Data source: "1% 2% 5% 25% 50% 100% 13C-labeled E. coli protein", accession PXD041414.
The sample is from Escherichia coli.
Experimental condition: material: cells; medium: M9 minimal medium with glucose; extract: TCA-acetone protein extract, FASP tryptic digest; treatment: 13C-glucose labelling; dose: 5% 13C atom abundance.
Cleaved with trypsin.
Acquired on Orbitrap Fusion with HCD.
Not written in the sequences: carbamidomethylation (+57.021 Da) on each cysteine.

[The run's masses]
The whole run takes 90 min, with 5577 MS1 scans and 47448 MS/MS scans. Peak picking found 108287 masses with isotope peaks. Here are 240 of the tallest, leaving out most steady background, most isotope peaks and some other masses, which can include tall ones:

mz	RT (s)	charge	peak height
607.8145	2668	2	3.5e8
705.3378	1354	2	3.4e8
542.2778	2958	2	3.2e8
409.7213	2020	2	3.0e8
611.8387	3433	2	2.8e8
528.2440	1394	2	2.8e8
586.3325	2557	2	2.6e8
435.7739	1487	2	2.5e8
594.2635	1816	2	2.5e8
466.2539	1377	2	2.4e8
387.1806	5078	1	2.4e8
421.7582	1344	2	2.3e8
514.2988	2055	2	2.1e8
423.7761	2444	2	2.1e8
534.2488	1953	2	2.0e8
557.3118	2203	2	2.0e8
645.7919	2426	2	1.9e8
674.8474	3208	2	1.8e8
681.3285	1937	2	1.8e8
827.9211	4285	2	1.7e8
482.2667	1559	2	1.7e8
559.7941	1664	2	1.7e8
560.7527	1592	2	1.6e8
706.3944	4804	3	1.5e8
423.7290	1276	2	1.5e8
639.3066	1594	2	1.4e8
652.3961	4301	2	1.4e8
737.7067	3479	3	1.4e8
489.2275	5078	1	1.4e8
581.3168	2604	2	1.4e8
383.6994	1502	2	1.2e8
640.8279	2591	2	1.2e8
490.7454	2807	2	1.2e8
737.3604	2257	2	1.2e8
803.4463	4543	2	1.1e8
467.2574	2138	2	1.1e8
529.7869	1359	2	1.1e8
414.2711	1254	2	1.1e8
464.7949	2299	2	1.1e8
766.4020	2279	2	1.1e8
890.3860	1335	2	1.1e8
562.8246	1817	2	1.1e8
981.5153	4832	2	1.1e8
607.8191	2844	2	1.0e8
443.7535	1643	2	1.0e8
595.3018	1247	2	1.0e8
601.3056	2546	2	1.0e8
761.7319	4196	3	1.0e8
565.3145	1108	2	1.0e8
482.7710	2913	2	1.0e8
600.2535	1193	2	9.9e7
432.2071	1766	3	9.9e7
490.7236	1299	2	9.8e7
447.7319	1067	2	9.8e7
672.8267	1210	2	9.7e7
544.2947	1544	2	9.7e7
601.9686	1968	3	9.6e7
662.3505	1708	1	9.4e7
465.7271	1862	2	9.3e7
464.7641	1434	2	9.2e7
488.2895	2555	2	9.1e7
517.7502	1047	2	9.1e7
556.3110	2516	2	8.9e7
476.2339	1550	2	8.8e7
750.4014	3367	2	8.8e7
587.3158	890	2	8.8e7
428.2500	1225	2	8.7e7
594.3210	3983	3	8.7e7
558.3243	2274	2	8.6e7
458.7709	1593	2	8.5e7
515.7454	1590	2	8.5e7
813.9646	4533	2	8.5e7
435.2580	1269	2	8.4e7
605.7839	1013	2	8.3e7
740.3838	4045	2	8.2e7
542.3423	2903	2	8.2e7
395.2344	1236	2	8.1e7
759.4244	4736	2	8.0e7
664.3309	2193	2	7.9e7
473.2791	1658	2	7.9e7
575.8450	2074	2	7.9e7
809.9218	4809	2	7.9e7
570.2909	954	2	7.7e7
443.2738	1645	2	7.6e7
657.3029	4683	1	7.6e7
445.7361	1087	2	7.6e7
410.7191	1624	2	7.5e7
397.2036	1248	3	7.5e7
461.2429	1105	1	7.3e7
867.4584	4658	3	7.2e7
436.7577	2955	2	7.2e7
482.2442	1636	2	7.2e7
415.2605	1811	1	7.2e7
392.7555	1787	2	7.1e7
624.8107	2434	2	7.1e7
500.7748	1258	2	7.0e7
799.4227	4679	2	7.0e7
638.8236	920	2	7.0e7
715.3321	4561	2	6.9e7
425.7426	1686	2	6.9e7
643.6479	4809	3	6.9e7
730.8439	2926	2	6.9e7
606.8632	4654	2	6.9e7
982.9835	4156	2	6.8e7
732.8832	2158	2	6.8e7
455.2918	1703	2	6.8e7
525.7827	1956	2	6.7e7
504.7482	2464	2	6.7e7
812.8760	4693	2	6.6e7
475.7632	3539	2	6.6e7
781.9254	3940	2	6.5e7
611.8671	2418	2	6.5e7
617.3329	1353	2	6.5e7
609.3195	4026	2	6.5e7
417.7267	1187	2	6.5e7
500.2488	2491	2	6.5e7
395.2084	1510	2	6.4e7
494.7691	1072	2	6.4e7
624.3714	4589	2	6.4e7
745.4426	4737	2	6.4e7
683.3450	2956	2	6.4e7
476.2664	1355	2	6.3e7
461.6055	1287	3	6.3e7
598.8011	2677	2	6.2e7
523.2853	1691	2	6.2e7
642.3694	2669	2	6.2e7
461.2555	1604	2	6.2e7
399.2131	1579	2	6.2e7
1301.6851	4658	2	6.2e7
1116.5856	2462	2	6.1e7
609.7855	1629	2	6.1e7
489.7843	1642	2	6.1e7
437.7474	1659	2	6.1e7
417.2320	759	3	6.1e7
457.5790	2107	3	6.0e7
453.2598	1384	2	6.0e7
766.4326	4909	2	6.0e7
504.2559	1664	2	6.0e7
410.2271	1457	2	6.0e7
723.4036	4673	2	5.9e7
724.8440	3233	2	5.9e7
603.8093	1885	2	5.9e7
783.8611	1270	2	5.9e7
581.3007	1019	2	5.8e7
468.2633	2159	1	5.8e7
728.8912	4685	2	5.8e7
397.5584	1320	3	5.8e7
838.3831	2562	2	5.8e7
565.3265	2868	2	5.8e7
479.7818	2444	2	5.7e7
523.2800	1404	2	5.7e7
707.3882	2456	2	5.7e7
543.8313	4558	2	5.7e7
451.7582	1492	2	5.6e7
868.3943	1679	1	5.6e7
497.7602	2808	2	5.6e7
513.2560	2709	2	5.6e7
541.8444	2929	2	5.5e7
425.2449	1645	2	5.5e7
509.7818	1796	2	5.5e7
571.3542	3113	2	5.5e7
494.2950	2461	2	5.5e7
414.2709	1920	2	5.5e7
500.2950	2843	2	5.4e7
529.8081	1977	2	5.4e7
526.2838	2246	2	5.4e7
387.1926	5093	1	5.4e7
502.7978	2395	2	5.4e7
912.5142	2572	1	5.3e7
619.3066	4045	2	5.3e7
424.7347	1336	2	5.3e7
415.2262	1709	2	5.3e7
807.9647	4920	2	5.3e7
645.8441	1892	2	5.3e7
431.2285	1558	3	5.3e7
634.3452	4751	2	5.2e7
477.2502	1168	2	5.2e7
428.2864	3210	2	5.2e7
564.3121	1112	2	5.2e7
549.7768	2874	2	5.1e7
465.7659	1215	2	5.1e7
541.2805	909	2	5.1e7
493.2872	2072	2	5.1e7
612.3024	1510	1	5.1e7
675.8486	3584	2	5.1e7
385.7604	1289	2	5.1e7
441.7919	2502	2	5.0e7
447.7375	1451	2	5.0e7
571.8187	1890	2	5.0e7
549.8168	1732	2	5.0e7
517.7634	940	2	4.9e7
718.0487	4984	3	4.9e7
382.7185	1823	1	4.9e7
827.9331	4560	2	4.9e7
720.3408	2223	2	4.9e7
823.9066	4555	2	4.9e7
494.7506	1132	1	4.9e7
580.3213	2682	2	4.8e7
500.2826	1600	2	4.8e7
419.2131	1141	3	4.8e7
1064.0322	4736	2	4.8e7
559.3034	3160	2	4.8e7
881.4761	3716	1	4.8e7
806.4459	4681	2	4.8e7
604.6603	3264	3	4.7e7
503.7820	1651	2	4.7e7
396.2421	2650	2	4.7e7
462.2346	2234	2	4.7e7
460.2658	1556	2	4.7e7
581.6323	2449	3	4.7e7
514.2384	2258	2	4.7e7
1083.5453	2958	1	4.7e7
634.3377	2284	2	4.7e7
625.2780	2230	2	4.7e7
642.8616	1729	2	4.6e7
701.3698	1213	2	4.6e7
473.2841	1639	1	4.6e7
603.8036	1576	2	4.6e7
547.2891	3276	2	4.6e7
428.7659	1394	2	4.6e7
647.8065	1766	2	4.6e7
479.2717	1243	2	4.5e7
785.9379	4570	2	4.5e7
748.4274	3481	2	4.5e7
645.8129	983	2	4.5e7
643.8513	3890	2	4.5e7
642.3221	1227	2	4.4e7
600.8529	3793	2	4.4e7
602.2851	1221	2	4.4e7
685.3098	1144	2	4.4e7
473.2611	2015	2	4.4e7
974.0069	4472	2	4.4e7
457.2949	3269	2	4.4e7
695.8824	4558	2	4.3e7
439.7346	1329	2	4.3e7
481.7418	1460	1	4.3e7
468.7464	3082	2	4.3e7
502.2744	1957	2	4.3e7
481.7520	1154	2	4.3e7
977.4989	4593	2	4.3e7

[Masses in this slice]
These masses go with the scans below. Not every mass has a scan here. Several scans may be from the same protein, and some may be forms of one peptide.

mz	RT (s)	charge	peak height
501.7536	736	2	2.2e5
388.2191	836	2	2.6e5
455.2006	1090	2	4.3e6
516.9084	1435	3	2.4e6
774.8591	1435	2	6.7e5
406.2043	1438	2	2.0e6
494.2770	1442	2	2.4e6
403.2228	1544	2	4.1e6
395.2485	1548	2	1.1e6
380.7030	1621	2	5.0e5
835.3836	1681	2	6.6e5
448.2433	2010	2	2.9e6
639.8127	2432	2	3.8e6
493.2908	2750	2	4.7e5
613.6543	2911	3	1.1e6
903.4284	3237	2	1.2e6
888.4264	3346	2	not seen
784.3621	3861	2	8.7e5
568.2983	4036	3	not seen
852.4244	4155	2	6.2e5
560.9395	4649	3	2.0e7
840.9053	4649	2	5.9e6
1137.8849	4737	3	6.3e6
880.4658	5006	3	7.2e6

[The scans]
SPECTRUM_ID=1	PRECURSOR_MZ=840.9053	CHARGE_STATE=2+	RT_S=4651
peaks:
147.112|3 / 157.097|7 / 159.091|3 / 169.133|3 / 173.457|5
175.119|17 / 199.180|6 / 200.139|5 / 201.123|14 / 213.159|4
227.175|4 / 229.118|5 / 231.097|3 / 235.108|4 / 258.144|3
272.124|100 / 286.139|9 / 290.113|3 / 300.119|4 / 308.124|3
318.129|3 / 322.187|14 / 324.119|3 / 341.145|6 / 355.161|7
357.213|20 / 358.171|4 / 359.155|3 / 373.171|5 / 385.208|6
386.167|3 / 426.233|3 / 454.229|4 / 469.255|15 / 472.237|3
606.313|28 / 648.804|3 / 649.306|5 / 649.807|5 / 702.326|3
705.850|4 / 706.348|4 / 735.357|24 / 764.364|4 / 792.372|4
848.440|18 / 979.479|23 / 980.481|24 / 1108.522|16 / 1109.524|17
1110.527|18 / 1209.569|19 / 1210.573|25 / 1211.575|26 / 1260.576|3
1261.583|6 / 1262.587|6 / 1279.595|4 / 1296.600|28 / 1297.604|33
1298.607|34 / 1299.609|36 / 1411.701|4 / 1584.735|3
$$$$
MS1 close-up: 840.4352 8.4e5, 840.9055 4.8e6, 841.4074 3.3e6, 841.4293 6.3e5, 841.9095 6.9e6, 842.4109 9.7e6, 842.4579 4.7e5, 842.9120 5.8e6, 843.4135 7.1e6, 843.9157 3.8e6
Fragment ions:
b2: 157.097
y1: 175.119
internal-LS: 201.123
internal-DL: 229.118
internal-TE: 231.097
b3: 272.124
internal-GDL: 286.139
internal-STE-H2O: 300.119
internal-STE: 318.129
y2: 322.187
a4: 357.213
internal-GDLS: 373.171
b4: 385.208
b5-H2O: 454.229
y3: 469.255
b5: 472.237
y4: 606.313
y10²⁺: 648.804
b7: 702.326
y5: 735.357
y6: 848.440
y7: 979.479
y7+i: 980.481
y8: 1108.522
y8+i: 1109.524
y8+2i: 1110.527
y9: 1209.569
y9+i: 1210.573
y9+2i: 1211.575
y10: 1296.600
y10+i: 1297.604
y10+2i: 1298.607
y10+3i: 1299.609
Leading candidate: VGDLSTEMIEHFFR, 0.99
Source protein: Histidine biosynthesis bifunctional protein HisB (hisB, P06987)

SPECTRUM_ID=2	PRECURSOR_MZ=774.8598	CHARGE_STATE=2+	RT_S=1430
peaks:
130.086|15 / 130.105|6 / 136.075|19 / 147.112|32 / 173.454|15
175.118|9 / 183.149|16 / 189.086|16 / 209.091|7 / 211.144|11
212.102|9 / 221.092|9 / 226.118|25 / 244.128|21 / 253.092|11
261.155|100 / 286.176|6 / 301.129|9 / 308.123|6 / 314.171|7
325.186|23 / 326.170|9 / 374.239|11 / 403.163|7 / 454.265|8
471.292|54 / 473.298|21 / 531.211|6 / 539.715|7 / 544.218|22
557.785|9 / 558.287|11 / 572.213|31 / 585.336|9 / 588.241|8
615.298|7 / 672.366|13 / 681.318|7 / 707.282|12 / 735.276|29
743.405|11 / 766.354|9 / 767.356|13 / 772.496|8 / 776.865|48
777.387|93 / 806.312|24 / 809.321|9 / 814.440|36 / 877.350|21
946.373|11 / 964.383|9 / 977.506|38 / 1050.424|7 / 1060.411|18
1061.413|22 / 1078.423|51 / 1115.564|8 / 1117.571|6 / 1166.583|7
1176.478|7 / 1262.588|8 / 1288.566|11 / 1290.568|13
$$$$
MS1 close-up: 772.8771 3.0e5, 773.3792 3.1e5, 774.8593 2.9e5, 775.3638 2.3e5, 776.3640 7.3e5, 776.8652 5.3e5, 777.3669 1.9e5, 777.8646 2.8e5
Fragment ions:
y1-NH3: 130.086
imm(Y): 136.075
y1: 147.112
internal-PL-CO: 183.149
b2: 189.086
internal-PL: 211.144
internal-NP: 212.102
y2-NH3: 244.128
internal-DH: 253.092
y2: 261.155
internal-HY: 301.129
internal-NPL: 325.186
y3: 374.239
y4-NH3: 454.265
y4: 471.292
b10²⁺: 539.715
a5: 544.218
y10²⁺: 557.785
y10²⁺+i: 558.287
b5: 572.213
y5: 585.336
b11²⁺: 588.241
y11²⁺: 615.298
y6: 672.366
a6: 707.282
b6: 735.276
y7: 743.405
b7: 806.312
y8: 814.440
b8: 877.350
b9-H2O: 946.373
b9: 964.383
y9: 977.506
a10: 1050.424
b10-H2O: 1060.411
b10-H2O+i: 1061.413
b10: 1078.423
b12: 1288.566
Leading candidate: STMDHYAASNPLNK, 0.99
Source protein: Cytochrome bd-I ubiquinol oxidase subunit 2 (cydB, P0ABK4)

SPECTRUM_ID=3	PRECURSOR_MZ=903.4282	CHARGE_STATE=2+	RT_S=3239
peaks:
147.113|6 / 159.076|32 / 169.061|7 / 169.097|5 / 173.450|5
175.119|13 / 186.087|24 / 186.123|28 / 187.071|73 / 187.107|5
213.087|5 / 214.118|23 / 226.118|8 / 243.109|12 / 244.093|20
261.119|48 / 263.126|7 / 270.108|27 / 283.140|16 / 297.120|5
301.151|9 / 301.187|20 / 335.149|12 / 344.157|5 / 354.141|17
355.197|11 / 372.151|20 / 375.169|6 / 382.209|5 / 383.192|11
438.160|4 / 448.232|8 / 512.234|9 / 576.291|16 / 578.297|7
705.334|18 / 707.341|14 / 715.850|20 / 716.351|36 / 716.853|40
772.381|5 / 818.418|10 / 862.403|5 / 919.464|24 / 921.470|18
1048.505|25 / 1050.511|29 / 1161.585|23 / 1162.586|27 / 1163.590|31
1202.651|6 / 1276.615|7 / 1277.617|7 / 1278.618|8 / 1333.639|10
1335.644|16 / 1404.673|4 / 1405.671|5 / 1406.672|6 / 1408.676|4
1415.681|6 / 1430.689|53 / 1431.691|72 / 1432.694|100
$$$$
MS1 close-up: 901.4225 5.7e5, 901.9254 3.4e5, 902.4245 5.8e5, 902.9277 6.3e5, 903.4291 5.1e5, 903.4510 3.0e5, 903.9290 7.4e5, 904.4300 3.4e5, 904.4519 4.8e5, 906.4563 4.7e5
Fragment ions: none made
Leading candidate: no peptide assigned

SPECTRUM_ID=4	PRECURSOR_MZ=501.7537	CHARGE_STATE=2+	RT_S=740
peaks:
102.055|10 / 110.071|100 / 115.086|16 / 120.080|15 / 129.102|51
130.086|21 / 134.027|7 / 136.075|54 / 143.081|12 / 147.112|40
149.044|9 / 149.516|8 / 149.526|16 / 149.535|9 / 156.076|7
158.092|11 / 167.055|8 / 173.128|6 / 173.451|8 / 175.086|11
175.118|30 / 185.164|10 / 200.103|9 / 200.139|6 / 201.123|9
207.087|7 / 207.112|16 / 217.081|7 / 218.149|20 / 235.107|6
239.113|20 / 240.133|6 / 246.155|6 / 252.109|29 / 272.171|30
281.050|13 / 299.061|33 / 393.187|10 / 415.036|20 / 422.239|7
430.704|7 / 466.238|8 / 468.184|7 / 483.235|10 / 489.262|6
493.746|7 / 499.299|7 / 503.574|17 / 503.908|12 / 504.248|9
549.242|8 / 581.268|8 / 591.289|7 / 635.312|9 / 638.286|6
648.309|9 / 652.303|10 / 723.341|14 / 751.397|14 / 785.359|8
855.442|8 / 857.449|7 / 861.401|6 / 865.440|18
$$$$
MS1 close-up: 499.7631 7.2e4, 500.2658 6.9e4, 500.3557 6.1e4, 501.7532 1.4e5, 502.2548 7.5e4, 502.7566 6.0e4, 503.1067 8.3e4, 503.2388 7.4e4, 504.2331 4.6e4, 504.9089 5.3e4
Fragment ions:
imm(E): 102.055
imm(H): 110.071
imm(F): 120.080
y1-H2O: 129.102
y1-NH3: 130.086
y1: 147.112
y2-H2O: 200.139
y2-NH3: 201.123
y2: 218.149
b2: 252.109
y4: 422.239
b4: 468.184
b5: 581.268
b6: 638.286
y7: 751.397
b7: 785.359
y8: 865.440
Leading candidate: HNSEIGFAK, 0.99
Source protein: Mannose-6-phosphate isomerase (manA, P00946)

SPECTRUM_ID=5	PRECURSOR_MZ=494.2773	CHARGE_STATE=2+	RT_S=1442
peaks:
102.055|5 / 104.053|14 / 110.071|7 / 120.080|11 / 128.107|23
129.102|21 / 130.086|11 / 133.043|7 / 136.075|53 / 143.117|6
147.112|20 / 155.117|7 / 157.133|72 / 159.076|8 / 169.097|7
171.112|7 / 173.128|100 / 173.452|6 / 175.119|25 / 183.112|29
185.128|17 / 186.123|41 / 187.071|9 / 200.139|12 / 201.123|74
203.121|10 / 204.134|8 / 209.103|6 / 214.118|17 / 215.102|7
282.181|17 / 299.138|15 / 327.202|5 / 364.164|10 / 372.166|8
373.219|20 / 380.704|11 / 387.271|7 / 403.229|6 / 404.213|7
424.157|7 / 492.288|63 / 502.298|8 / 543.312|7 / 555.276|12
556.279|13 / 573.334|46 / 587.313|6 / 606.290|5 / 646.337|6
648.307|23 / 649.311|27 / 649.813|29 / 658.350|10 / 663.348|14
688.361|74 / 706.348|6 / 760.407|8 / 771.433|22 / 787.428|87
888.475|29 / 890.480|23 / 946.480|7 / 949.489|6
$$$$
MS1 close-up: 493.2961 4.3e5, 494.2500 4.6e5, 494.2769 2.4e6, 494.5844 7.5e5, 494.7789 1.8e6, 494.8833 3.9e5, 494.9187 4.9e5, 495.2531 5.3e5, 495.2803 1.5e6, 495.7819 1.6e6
Fragment ions:
imm(E): 102.055
a2: 173.128
y1: 175.119
b2-H2O: 183.112
b2: 201.123
b3-H2O: 282.181
y3: 387.271
y5: 573.334
y6: 688.361
y7: 787.428
y8: 888.475
Leading candidate: VTVDGEIVR, 0.99
Source protein: Ribosomal small subunit pseudouridine synthase A (rsuA, P0AA45)

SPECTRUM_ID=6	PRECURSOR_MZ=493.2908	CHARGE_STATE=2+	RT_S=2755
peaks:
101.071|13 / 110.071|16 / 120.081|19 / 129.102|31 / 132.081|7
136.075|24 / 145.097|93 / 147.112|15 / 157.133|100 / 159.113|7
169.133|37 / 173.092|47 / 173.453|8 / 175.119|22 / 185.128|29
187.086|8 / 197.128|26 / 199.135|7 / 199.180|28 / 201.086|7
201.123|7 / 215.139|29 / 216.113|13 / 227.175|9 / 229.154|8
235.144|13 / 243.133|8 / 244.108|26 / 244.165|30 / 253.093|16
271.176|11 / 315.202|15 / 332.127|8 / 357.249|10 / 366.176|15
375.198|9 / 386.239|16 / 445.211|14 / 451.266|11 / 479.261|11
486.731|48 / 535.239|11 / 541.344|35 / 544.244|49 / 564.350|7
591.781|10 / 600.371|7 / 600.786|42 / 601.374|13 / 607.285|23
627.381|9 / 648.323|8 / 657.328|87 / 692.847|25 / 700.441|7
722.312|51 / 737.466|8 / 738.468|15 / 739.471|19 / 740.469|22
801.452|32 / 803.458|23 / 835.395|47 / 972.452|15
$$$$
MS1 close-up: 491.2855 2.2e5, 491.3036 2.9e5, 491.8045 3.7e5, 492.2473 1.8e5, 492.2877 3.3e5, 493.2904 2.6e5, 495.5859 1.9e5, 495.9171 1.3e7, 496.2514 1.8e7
Fragment ions:
y1-H2O: 129.102
y1: 147.112
a2: 157.133
b2: 185.128
y2: 244.165
y3: 357.249
y5: 601.374
y7: 801.452
Leading candidate: AIAEMILPK, 0.99
Source protein: High-affinity gluconate transporter (gntT, P39835)

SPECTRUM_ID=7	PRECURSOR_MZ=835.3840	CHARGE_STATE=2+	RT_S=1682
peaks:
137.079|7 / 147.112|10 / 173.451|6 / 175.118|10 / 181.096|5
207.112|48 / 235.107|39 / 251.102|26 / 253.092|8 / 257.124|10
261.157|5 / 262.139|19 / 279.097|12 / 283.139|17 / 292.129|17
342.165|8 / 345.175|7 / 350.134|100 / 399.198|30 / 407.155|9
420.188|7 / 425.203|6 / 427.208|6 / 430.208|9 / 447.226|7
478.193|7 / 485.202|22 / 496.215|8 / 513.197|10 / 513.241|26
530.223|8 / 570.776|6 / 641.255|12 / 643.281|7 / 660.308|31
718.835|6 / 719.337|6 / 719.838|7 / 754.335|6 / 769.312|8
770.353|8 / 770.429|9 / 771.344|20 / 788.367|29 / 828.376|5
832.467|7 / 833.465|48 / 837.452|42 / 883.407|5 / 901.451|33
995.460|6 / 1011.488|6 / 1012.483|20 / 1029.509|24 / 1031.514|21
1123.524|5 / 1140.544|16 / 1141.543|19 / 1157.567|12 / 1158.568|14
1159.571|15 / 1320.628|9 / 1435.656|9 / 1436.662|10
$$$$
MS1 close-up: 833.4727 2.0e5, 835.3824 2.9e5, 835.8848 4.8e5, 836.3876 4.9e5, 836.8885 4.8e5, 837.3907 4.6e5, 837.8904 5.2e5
Fragment ions:
y1: 147.112
a2: 207.112
b2: 235.107
internal-DY-CO: 251.102
internal-HD: 253.092
internal-QQ: 257.124
y2: 262.139
internal-DY: 279.097
internal-YQ: 292.129
b3: 350.134
y3: 399.198
internal-DYQ: 407.155
internal-YQQ: 420.188
internal-ADYQ: 478.193
a4: 485.202
y4-NH3: 496.215
b4: 513.197
y4: 513.241
y9-NH3²⁺: 570.776
b5: 641.255
y5-NH3: 643.281
y5: 660.308
b6: 769.312
y6-H2O: 770.353
y6-NH3: 771.344
y6: 788.367
y7: 901.451
y8-NH3: 1012.483
y8: 1029.509
y9-NH3: 1140.544
y9-NH3+i: 1141.543
y9: 1157.567
y9+i: 1158.568
y9+2i: 1159.571
y10: 1320.628
y11: 1435.656
y11+i: 1436.662
Leading candidate: YADYQQIQFNHDK, 0.99
Source protein: Glucans biosynthesis protein G (mdoG, P67556)

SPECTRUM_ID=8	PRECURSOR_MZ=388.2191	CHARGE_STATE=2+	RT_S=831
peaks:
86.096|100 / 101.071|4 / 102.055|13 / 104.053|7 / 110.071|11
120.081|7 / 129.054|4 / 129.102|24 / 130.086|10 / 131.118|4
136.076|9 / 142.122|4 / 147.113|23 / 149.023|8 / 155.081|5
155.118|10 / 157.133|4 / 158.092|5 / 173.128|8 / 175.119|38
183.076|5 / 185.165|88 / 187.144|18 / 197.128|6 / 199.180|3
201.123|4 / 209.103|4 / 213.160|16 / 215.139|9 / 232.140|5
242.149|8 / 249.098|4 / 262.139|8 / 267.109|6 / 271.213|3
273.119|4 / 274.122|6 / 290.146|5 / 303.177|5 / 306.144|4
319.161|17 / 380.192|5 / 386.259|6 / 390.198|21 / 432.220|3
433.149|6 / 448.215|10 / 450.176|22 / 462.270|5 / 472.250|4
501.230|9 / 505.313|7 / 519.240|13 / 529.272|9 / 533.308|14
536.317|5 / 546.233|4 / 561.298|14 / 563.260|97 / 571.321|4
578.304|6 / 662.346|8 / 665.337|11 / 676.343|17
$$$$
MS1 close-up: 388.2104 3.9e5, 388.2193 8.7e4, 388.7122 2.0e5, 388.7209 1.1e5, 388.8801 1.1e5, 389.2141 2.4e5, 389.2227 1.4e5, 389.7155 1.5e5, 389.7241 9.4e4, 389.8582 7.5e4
Fragment ions:
imm(L/I): 86.096
imm(E): 102.055
y1-NH3: 158.092
y1: 175.119
a2: 187.144
b2-H2O: 197.128
b2: 215.139
y2: 232.140
y4: 448.215
y5: 561.298
y6: 662.346
Leading candidate: LTISEGR, 0.95
Source protein: Ribosomal small subunit pseudouridine synthase A (rsuA, P0AA45)
Probably mixed in: KVYAAIEAGDK, charge 3, m/z 388.88; its peaks: y1 147.113, y2 262.139, y3 319.161, y4 390.198, b4 462.270, y5 519.240, b5 533.308

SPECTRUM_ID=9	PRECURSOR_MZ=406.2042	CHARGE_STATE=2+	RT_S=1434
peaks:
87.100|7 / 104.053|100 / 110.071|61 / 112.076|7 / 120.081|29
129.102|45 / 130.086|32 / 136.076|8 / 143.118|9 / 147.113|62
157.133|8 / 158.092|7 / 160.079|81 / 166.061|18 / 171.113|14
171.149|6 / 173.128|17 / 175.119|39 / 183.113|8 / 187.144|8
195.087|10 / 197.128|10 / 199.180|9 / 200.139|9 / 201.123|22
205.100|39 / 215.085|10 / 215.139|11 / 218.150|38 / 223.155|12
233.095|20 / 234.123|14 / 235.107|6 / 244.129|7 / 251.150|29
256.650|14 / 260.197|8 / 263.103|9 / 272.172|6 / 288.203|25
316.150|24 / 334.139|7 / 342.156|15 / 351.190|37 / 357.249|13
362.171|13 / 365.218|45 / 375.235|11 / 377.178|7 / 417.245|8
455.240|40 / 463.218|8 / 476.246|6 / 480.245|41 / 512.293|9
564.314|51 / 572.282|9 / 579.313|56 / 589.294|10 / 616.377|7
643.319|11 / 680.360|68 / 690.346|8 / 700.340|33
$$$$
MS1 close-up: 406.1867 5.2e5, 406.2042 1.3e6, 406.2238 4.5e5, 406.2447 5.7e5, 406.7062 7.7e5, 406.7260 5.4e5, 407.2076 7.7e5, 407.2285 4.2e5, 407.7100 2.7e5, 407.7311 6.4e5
Fragment ions:
imm(M): 104.053
imm(F): 120.081
y1-H2O: 129.102
y1-NH3: 130.086
y1: 147.113
y2-H2O: 200.139
y2-NH3: 201.123
a2: 205.100
b2-H2O: 215.085
y2: 218.150
b2: 233.095
internal-DF-CO: 235.107
internal-DF: 263.103
internal-TVD: 316.150
internal-DFA: 334.139
internal-VDF: 362.171
y3: 365.218
y4-NH3: 463.218
y4: 480.245
y5: 579.313
y6: 680.360
Leading candidate: MTVDFAK, 0.99
Source protein: Uncharacterized protein YdeI (ydeI, P31130)

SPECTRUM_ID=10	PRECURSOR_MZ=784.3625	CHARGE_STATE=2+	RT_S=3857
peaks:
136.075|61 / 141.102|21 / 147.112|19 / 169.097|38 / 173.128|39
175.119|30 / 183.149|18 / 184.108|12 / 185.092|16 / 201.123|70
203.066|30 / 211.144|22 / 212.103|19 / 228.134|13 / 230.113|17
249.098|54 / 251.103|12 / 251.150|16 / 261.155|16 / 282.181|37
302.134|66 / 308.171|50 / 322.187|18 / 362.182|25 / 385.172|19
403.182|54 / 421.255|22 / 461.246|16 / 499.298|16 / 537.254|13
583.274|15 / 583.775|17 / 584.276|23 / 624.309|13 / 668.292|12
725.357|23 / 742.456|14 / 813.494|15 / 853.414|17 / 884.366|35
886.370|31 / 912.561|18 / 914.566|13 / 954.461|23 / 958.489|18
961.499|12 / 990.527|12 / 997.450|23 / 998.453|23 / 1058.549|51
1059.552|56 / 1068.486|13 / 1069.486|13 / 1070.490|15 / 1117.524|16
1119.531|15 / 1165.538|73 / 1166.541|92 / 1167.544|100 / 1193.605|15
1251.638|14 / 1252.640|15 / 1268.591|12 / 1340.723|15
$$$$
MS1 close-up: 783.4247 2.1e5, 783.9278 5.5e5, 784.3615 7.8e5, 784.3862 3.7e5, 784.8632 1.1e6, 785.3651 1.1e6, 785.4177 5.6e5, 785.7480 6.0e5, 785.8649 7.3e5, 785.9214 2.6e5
Fragment ions:
y1: 147.112
b2: 203.066
internal-PAL: 282.181
b3: 302.134
b4-H2O: 385.172
b4: 403.182
y4: 537.254
y10²⁺: 583.274
y10²⁺+i: 583.775
y10²⁺+2i: 584.276
y5: 668.292
y7: 884.366
y8: 997.450
y8+i: 998.453
y9: 1068.486
y9+i: 1069.486
y9+2i: 1070.490
y10: 1165.538
y10+i: 1166.541
y10+2i: 1167.544
Leading candidate: SDVTPALSEMMQMK, 0.99
Source protein: Ancillary SecYEG translocon subunit (yfgM, P76576)

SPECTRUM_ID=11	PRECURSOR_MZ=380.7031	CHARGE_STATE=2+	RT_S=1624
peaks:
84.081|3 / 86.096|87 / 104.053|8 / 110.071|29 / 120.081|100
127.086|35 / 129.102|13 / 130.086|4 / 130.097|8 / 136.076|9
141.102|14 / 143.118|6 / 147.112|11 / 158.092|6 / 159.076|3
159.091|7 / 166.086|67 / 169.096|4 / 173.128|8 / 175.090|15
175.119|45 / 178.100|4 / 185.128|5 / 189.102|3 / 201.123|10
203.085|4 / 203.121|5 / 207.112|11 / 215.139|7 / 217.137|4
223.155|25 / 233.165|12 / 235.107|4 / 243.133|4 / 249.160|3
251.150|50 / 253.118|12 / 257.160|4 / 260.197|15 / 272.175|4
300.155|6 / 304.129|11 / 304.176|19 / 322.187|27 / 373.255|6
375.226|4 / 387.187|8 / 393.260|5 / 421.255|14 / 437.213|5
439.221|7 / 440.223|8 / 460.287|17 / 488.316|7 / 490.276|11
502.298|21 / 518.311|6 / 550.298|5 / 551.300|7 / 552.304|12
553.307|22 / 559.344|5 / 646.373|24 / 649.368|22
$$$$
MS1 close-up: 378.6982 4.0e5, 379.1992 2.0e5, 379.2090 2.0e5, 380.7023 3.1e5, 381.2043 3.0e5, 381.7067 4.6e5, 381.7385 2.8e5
Fragment ions:
imm(L/I): 86.096
imm(H): 110.071
imm(F): 120.081
y1: 166.086
internal-LA: 185.128
a2: 223.155
y2-H2O: 235.107
b2: 251.150
y2: 253.118
b3-H2O: 304.176
b3: 322.187
a4: 393.260
b4: 421.255
y4: 439.221
b5-H2O: 490.276
Leading candidate: HLAVSSF, 0.95
Source protein: Glucans biosynthesis protein G (mdoG, P67556)

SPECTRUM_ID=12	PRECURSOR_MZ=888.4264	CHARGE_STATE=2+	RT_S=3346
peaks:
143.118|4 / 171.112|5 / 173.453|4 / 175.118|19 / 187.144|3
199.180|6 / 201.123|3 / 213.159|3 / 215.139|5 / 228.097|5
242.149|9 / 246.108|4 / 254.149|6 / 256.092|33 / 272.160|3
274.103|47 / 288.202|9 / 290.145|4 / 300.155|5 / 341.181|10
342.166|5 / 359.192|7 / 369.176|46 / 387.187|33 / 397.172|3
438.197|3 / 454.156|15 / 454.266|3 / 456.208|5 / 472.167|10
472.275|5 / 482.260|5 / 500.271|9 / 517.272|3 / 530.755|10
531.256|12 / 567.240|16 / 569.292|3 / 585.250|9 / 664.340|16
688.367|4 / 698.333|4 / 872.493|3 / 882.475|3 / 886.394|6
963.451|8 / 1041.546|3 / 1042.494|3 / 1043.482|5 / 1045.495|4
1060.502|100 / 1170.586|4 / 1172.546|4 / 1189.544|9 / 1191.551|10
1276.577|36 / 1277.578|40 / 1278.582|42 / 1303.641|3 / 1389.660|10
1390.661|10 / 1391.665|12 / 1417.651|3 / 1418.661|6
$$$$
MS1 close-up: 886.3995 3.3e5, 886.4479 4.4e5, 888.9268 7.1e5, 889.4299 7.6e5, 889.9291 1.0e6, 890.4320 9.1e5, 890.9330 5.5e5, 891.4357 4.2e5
Fragment ions:
y1: 175.118
internal-TL-CO: 187.144
internal-IS: 201.123
internal-TL: 215.139
a3: 246.108
internal-GTL-H2O: 254.149
b3-H2O: 256.092
internal-GTL: 272.160
b3: 274.103
y2: 290.145
a4: 359.192
b4-H2O: 369.176
b4: 387.187
internal-PPSD: 397.172
a5: 472.275
b5-H2O: 482.260
b5: 500.271
y4: 517.272
y9²⁺: 530.755
y9²⁺+i: 531.256
b6-H2O: 569.292
y5: 664.340
b7-H2O: 698.333
y8: 963.451
y9-H2O: 1042.494
y9-NH3: 1043.482
y9: 1060.502
y10: 1189.544
y11: 1276.577
y11+i: 1277.578
y11+2i: 1278.582
y12: 1389.660
y12+i: 1390.661
y12+2i: 1391.665
Leading candidate: DGTLISEPPSDFQVDR, 0.99
Source protein: Histidine biosynthesis bifunctional protein HisB (hisB, P06987)

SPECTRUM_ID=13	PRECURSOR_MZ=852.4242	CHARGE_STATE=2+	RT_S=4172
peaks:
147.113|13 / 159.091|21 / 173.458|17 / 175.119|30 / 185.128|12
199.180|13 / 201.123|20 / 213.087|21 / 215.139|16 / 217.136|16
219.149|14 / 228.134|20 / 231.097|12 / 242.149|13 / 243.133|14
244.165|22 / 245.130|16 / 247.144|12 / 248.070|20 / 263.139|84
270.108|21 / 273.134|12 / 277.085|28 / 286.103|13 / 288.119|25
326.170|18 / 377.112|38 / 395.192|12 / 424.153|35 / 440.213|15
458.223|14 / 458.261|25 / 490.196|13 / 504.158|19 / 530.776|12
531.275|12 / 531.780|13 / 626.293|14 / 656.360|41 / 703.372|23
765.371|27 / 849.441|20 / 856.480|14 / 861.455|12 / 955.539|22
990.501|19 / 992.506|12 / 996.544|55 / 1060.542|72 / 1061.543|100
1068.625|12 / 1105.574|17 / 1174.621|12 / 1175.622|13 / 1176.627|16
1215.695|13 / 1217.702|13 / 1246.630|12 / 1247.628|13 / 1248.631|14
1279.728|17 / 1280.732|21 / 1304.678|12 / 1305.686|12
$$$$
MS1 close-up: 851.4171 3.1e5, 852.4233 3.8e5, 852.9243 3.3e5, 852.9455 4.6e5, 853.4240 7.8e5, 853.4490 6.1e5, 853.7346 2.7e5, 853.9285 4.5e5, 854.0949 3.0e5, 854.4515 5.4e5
Fragment ions:
imm(W): 159.091
y1: 175.119
b2-H2O: 213.087
b2: 231.097
b3-H2O: 326.170
b4-H2O: 440.213
b4: 458.223
y9²⁺: 530.776
y9²⁺+i: 531.275
y9²⁺+2i: 531.780
b5-H2O: 626.293
y6: 703.372
y9-CH4SO: 996.544
y9: 1060.542
y10: 1246.630
y10+i: 1247.628
y10+2i: 1248.631
Leading candidate: ETLNWPM(ox)IGEQLTR, 0.90
Source protein: Histidine biosynthesis bifunctional protein HisB (hisB, P06987)

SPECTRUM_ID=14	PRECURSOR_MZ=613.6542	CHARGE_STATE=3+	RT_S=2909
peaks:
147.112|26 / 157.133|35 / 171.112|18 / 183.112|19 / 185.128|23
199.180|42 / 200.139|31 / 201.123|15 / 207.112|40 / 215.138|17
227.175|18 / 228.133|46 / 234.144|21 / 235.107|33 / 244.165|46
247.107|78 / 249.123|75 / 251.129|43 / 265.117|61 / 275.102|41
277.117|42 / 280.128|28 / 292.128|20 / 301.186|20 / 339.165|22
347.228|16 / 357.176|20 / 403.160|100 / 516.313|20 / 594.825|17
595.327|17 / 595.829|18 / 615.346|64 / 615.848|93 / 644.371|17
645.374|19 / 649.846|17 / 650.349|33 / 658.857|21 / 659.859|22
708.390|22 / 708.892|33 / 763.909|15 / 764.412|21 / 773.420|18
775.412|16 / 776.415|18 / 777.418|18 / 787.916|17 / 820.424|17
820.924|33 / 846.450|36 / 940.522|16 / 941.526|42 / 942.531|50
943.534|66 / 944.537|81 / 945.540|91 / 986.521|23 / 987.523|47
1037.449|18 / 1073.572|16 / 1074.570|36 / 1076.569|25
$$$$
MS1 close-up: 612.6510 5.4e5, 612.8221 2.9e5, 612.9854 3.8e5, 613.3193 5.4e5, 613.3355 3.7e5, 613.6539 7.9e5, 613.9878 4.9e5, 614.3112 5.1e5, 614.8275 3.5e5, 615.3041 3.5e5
Fragment ions: none made
Leading candidate: unidentified

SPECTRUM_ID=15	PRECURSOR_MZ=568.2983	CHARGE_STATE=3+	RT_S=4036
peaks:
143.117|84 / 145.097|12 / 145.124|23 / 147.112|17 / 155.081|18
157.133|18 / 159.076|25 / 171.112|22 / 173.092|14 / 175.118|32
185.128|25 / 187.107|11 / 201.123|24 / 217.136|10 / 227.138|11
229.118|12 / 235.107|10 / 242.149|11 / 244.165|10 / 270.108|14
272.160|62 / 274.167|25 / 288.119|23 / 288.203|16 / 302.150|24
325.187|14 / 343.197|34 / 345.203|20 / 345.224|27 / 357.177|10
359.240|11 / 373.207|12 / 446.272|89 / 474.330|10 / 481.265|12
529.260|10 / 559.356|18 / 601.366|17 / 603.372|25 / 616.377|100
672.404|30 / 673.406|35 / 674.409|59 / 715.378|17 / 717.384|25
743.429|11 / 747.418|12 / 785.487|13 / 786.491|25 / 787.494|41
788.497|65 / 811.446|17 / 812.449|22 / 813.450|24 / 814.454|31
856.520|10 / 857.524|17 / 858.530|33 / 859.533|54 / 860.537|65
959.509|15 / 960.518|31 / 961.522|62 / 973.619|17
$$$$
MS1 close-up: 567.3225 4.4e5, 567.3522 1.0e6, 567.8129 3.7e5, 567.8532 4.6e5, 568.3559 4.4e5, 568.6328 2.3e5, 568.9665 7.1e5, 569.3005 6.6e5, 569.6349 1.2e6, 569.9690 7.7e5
Fragment ions:
a2: 145.097
b2-H2O: 155.081
b2: 173.092
y1: 175.118
b3-H2O: 270.108
internal-GIT: 272.160
b3: 288.119
y2: 288.203
y3: 345.224
internal-DIQ: 357.177
y4: 446.272
b5: 529.260
y5: 559.356
y6: 616.377
y7: 747.418
Leading candidate: ATDIQLAENMGITGLR, 0.99
Source protein: Histidine biosynthesis bifunctional protein HisB (hisB, P06987)

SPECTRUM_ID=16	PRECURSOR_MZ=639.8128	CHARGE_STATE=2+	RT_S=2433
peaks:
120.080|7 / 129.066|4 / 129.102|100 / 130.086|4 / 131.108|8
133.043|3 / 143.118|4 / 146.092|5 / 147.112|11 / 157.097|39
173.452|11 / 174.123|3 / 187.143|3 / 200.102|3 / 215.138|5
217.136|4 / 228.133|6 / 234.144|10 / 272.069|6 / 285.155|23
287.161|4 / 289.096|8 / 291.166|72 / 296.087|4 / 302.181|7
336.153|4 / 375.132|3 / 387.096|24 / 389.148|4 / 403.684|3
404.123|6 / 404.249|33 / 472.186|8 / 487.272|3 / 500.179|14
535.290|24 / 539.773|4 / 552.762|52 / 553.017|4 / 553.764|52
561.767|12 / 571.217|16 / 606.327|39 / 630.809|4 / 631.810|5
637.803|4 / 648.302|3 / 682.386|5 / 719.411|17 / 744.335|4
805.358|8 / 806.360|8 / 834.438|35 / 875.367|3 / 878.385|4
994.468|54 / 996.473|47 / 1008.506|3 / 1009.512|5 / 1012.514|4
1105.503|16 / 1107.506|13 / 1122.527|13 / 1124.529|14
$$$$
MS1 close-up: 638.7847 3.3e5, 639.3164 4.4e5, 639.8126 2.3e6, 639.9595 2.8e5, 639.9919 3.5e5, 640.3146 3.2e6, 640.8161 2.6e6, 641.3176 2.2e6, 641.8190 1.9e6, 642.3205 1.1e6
Fragment ions:
a2: 129.102
y1-NH3: 130.086
imm(C(cam)): 133.043
y1: 147.112
b2: 157.097
internal-VQ: 228.133
y2: 234.144
b3: 285.155
internal-QC: 289.096
y3: 291.166
internal-CDL: 389.148
internal-QCD: 404.123
y4: 404.249
y5: 535.290
y10-H2O²⁺: 552.762
y10²⁺: 561.767
y6: 606.327
prec-H2O²⁺: 630.809
y7: 719.411
b7: 744.335
y8: 834.438
b8: 875.367
y9: 994.468
y10-NH3: 1105.503
y10: 1122.527
Leading candidate: GVQCDLAMIGSK, 0.99
Source protein: ATP synthase gamma chain (atpG, P0ABA8)

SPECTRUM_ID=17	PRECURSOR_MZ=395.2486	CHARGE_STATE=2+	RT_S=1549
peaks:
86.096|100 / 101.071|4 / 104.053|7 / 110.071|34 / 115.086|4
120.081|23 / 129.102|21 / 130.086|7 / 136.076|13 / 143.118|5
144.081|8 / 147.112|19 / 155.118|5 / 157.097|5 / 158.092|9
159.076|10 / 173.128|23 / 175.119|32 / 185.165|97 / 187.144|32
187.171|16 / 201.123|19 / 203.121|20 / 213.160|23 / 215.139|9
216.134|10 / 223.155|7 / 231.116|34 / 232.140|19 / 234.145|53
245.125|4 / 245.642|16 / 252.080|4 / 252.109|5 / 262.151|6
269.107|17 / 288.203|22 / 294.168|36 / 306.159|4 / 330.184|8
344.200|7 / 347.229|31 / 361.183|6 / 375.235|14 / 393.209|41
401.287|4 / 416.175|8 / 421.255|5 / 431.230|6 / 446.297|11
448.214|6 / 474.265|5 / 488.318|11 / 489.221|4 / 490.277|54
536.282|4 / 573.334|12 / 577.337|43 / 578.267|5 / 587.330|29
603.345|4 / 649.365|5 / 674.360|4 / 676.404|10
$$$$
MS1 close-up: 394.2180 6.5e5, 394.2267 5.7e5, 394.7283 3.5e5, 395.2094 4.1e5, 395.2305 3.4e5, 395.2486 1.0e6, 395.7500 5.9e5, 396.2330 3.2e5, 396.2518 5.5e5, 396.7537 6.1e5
Fragment ions:
imm(L/I): 86.096
imm(M): 104.053
y1-H2O: 129.102
y1-NH3: 130.086
y1: 147.112
a2: 185.165
b2: 213.160
y4-NH3²⁺: 215.139
y2-H2O: 216.134
y2: 234.145
internal-VMV: 330.184
b3: 344.200
y3: 347.229
internal-MVIS: 431.230
y4: 446.297
y5: 577.337
y6: 676.404
Leading candidate: LVMVISK, 0.99
Source protein: Phosphate-specific transport system accessory protein PhoU (phoU, P0A9K7)

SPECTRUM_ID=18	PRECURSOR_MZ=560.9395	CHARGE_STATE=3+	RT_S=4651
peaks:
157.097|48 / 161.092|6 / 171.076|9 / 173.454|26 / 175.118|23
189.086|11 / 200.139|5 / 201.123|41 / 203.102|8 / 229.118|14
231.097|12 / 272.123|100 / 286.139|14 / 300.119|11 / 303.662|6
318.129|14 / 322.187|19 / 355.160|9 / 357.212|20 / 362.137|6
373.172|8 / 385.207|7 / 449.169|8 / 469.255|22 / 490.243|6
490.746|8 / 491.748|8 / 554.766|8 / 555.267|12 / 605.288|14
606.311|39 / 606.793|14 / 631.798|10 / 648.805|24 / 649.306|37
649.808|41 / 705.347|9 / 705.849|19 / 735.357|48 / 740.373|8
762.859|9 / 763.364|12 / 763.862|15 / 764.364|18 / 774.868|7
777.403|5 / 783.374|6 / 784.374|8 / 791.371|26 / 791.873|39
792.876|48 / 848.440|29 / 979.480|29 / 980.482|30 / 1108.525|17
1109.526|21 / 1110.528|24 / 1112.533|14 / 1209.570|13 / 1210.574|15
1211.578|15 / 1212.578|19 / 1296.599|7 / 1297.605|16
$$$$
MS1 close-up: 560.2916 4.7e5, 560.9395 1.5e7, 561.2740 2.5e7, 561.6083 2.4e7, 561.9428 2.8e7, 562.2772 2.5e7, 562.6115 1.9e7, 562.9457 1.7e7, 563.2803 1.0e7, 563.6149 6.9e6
The same neutral mass as scan 1, at another charge and at about the same time. Recurring here: scan 1's y4, y5, y6, y7, y8, y9, y10 and y10²⁺.
Fragment ions:
b2: 157.097
internal-ST-CO: 161.092
internal-ST-H2O: 171.076
y1: 175.118
internal-ST: 189.086
internal-LS: 201.123
internal-TE-CO: 203.102
internal-DL: 229.118
internal-TE: 231.097
b3: 272.123
internal-GDL: 286.139
internal-STE-H2O: 300.119
y4²⁺: 303.662
internal-STE: 318.129
y2: 322.187
a4: 357.212
internal-TEM: 362.137
internal-GDLS: 373.172
b4: 385.207
internal-STEM: 449.169
y3: 469.255
y7²⁺: 490.243
y8²⁺: 554.766
prec-NH3³⁺: 555.267
y9²⁺: 605.288
y4: 606.311
y10²⁺: 648.805
y10²⁺+i: 649.306
y10²⁺+2i: 649.808
y11²⁺: 705.347
y5: 735.357
y12²⁺: 762.859
y12²⁺+i: 763.364
y12²⁺+2i: 763.862
y12²⁺+3i: 764.364
y13²⁺: 791.371
y13²⁺+i: 791.873
y6: 848.440
y7: 979.480
y7+i: 980.482
y8: 1108.525
y8+i: 1109.526
y8+2i: 1110.528
y9: 1209.570
y9+i: 1210.574
y9+2i: 1211.578
y9+3i: 1212.578
y10: 1296.599
Leading candidate: VGDLSTEMIEHFFR, 0.99
Source protein: Histidine biosynthesis bifunctional protein HisB (hisB, P06987)

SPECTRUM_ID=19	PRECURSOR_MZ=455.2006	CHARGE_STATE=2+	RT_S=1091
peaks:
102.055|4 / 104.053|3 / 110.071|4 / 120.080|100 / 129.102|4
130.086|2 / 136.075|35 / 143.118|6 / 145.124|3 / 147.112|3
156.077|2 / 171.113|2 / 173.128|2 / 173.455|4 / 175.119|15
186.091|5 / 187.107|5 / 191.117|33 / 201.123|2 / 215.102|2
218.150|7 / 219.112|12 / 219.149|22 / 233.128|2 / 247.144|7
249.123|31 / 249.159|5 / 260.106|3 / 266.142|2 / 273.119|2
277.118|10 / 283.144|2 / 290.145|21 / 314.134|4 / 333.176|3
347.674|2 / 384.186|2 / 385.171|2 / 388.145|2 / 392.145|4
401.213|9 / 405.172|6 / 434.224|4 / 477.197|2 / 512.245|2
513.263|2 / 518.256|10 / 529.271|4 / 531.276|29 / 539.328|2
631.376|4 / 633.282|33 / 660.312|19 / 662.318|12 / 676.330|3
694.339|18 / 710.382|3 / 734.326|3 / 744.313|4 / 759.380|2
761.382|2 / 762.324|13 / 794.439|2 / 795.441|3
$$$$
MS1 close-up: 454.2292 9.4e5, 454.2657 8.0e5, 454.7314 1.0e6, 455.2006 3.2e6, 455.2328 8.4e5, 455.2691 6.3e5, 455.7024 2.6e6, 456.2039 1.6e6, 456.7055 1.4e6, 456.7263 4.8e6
Fragment ions:
imm(E): 102.055
imm(F): 120.080
y1: 175.119
a2: 249.123
y2-NH3: 273.119
b2: 277.118
y2: 290.145
y3-NH3: 388.145
b3: 392.145
y3: 405.172
y4: 518.256
y5: 633.282
y6-H2O: 744.313
y6: 762.324
Leading candidate: FEDLDDR, 0.99
Source protein: Glucans biosynthesis protein G (mdoG, P67556)

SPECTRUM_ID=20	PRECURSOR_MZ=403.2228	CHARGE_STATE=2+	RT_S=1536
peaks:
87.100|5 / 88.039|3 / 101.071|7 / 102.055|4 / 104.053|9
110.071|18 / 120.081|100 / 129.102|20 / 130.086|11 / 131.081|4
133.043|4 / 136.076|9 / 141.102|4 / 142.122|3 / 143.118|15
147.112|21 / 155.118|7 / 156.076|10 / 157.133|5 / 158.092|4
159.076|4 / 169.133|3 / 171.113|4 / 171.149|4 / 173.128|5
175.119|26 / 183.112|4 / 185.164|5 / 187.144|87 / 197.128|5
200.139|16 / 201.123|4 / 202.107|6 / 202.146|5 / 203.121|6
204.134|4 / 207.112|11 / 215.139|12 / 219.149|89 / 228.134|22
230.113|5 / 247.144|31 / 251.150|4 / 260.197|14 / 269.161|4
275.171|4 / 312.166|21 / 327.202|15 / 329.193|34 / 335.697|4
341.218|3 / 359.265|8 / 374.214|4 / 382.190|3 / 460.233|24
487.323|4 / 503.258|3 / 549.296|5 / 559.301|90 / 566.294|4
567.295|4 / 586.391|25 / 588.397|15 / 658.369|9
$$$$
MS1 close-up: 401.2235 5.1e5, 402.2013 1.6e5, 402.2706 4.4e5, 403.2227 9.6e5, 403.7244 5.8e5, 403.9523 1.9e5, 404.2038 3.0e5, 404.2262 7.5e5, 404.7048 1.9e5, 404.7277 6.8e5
Fragment ions:
imm(M): 104.053
imm(F): 120.081
y1-NH3: 158.092
y1: 175.119
a2: 219.149
b2: 247.144
y3-NH3: 312.166
y3: 329.193
y4: 460.233
y5: 559.301
y6: 658.369
Leading candidate: FVVMPGR, 0.99
Source protein: Glucans biosynthesis protein G (mdoG, P67556)

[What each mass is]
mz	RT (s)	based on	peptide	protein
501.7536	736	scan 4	HNSEIGFAK	manA
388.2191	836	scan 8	LTISEGR	rsuA
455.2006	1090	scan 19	FEDLDDR	mdoG
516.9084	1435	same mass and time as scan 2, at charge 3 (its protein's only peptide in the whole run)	STMDHYAASNPLNK	cydB (rests on one peptide)
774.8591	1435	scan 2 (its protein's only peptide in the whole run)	STMDHYAASNPLNK	cydB (rests on one peptide)
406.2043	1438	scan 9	MTVDFAK	ydeI
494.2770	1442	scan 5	VTVDGEIVR	rsuA
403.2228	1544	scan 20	FVVMPGR	mdoG
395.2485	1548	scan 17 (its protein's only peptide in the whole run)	LVMVISK	phoU (rests on one peptide)
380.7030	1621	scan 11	HLAVSSF	mdoG
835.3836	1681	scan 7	YADYQQIQFNHDK	mdoG
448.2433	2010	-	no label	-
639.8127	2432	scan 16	GVQCDLAMIGSK	atpG
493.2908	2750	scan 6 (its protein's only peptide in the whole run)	AIAEMILPK	gntT (rests on one peptide)
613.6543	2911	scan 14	no label	-
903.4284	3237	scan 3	no label	-
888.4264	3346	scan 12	DGTLISEPPSDFQVDR	hisB
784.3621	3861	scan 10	SDVTPALSEMMQMK	yfgM
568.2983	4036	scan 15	ATDIQLAENMGITGLR	hisB
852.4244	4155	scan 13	ETLNWPM(ox)IGEQLTR	hisB
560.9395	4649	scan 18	VGDLSTEMIEHFFR	hisB
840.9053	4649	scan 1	VGDLSTEMIEHFFR	hisB
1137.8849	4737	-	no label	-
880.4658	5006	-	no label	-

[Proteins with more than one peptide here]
- Scans 1, 12, 13, 15 and 18: 4 peptides of Histidine biosynthesis bifunctional protein HisB (hisB, P06987). These scans cover residues 11-26, 132-147, 151-164 and 290-303 of its 355 residues.
- Scans 5 and 8: 2 peptides of Ribosomal small subunit pseudouridine synthase A (rsuA, P0AA45). These scans cover residues 27-35 and 176-182 of its 231 residues.
- Scans 7, 11, 19 and 20: 4 peptides of Glucans biosynthesis protein G (mdoG, P67556). These scans cover residues 56-68, 220-226, 296-302 and 322-328 of its 511 residues.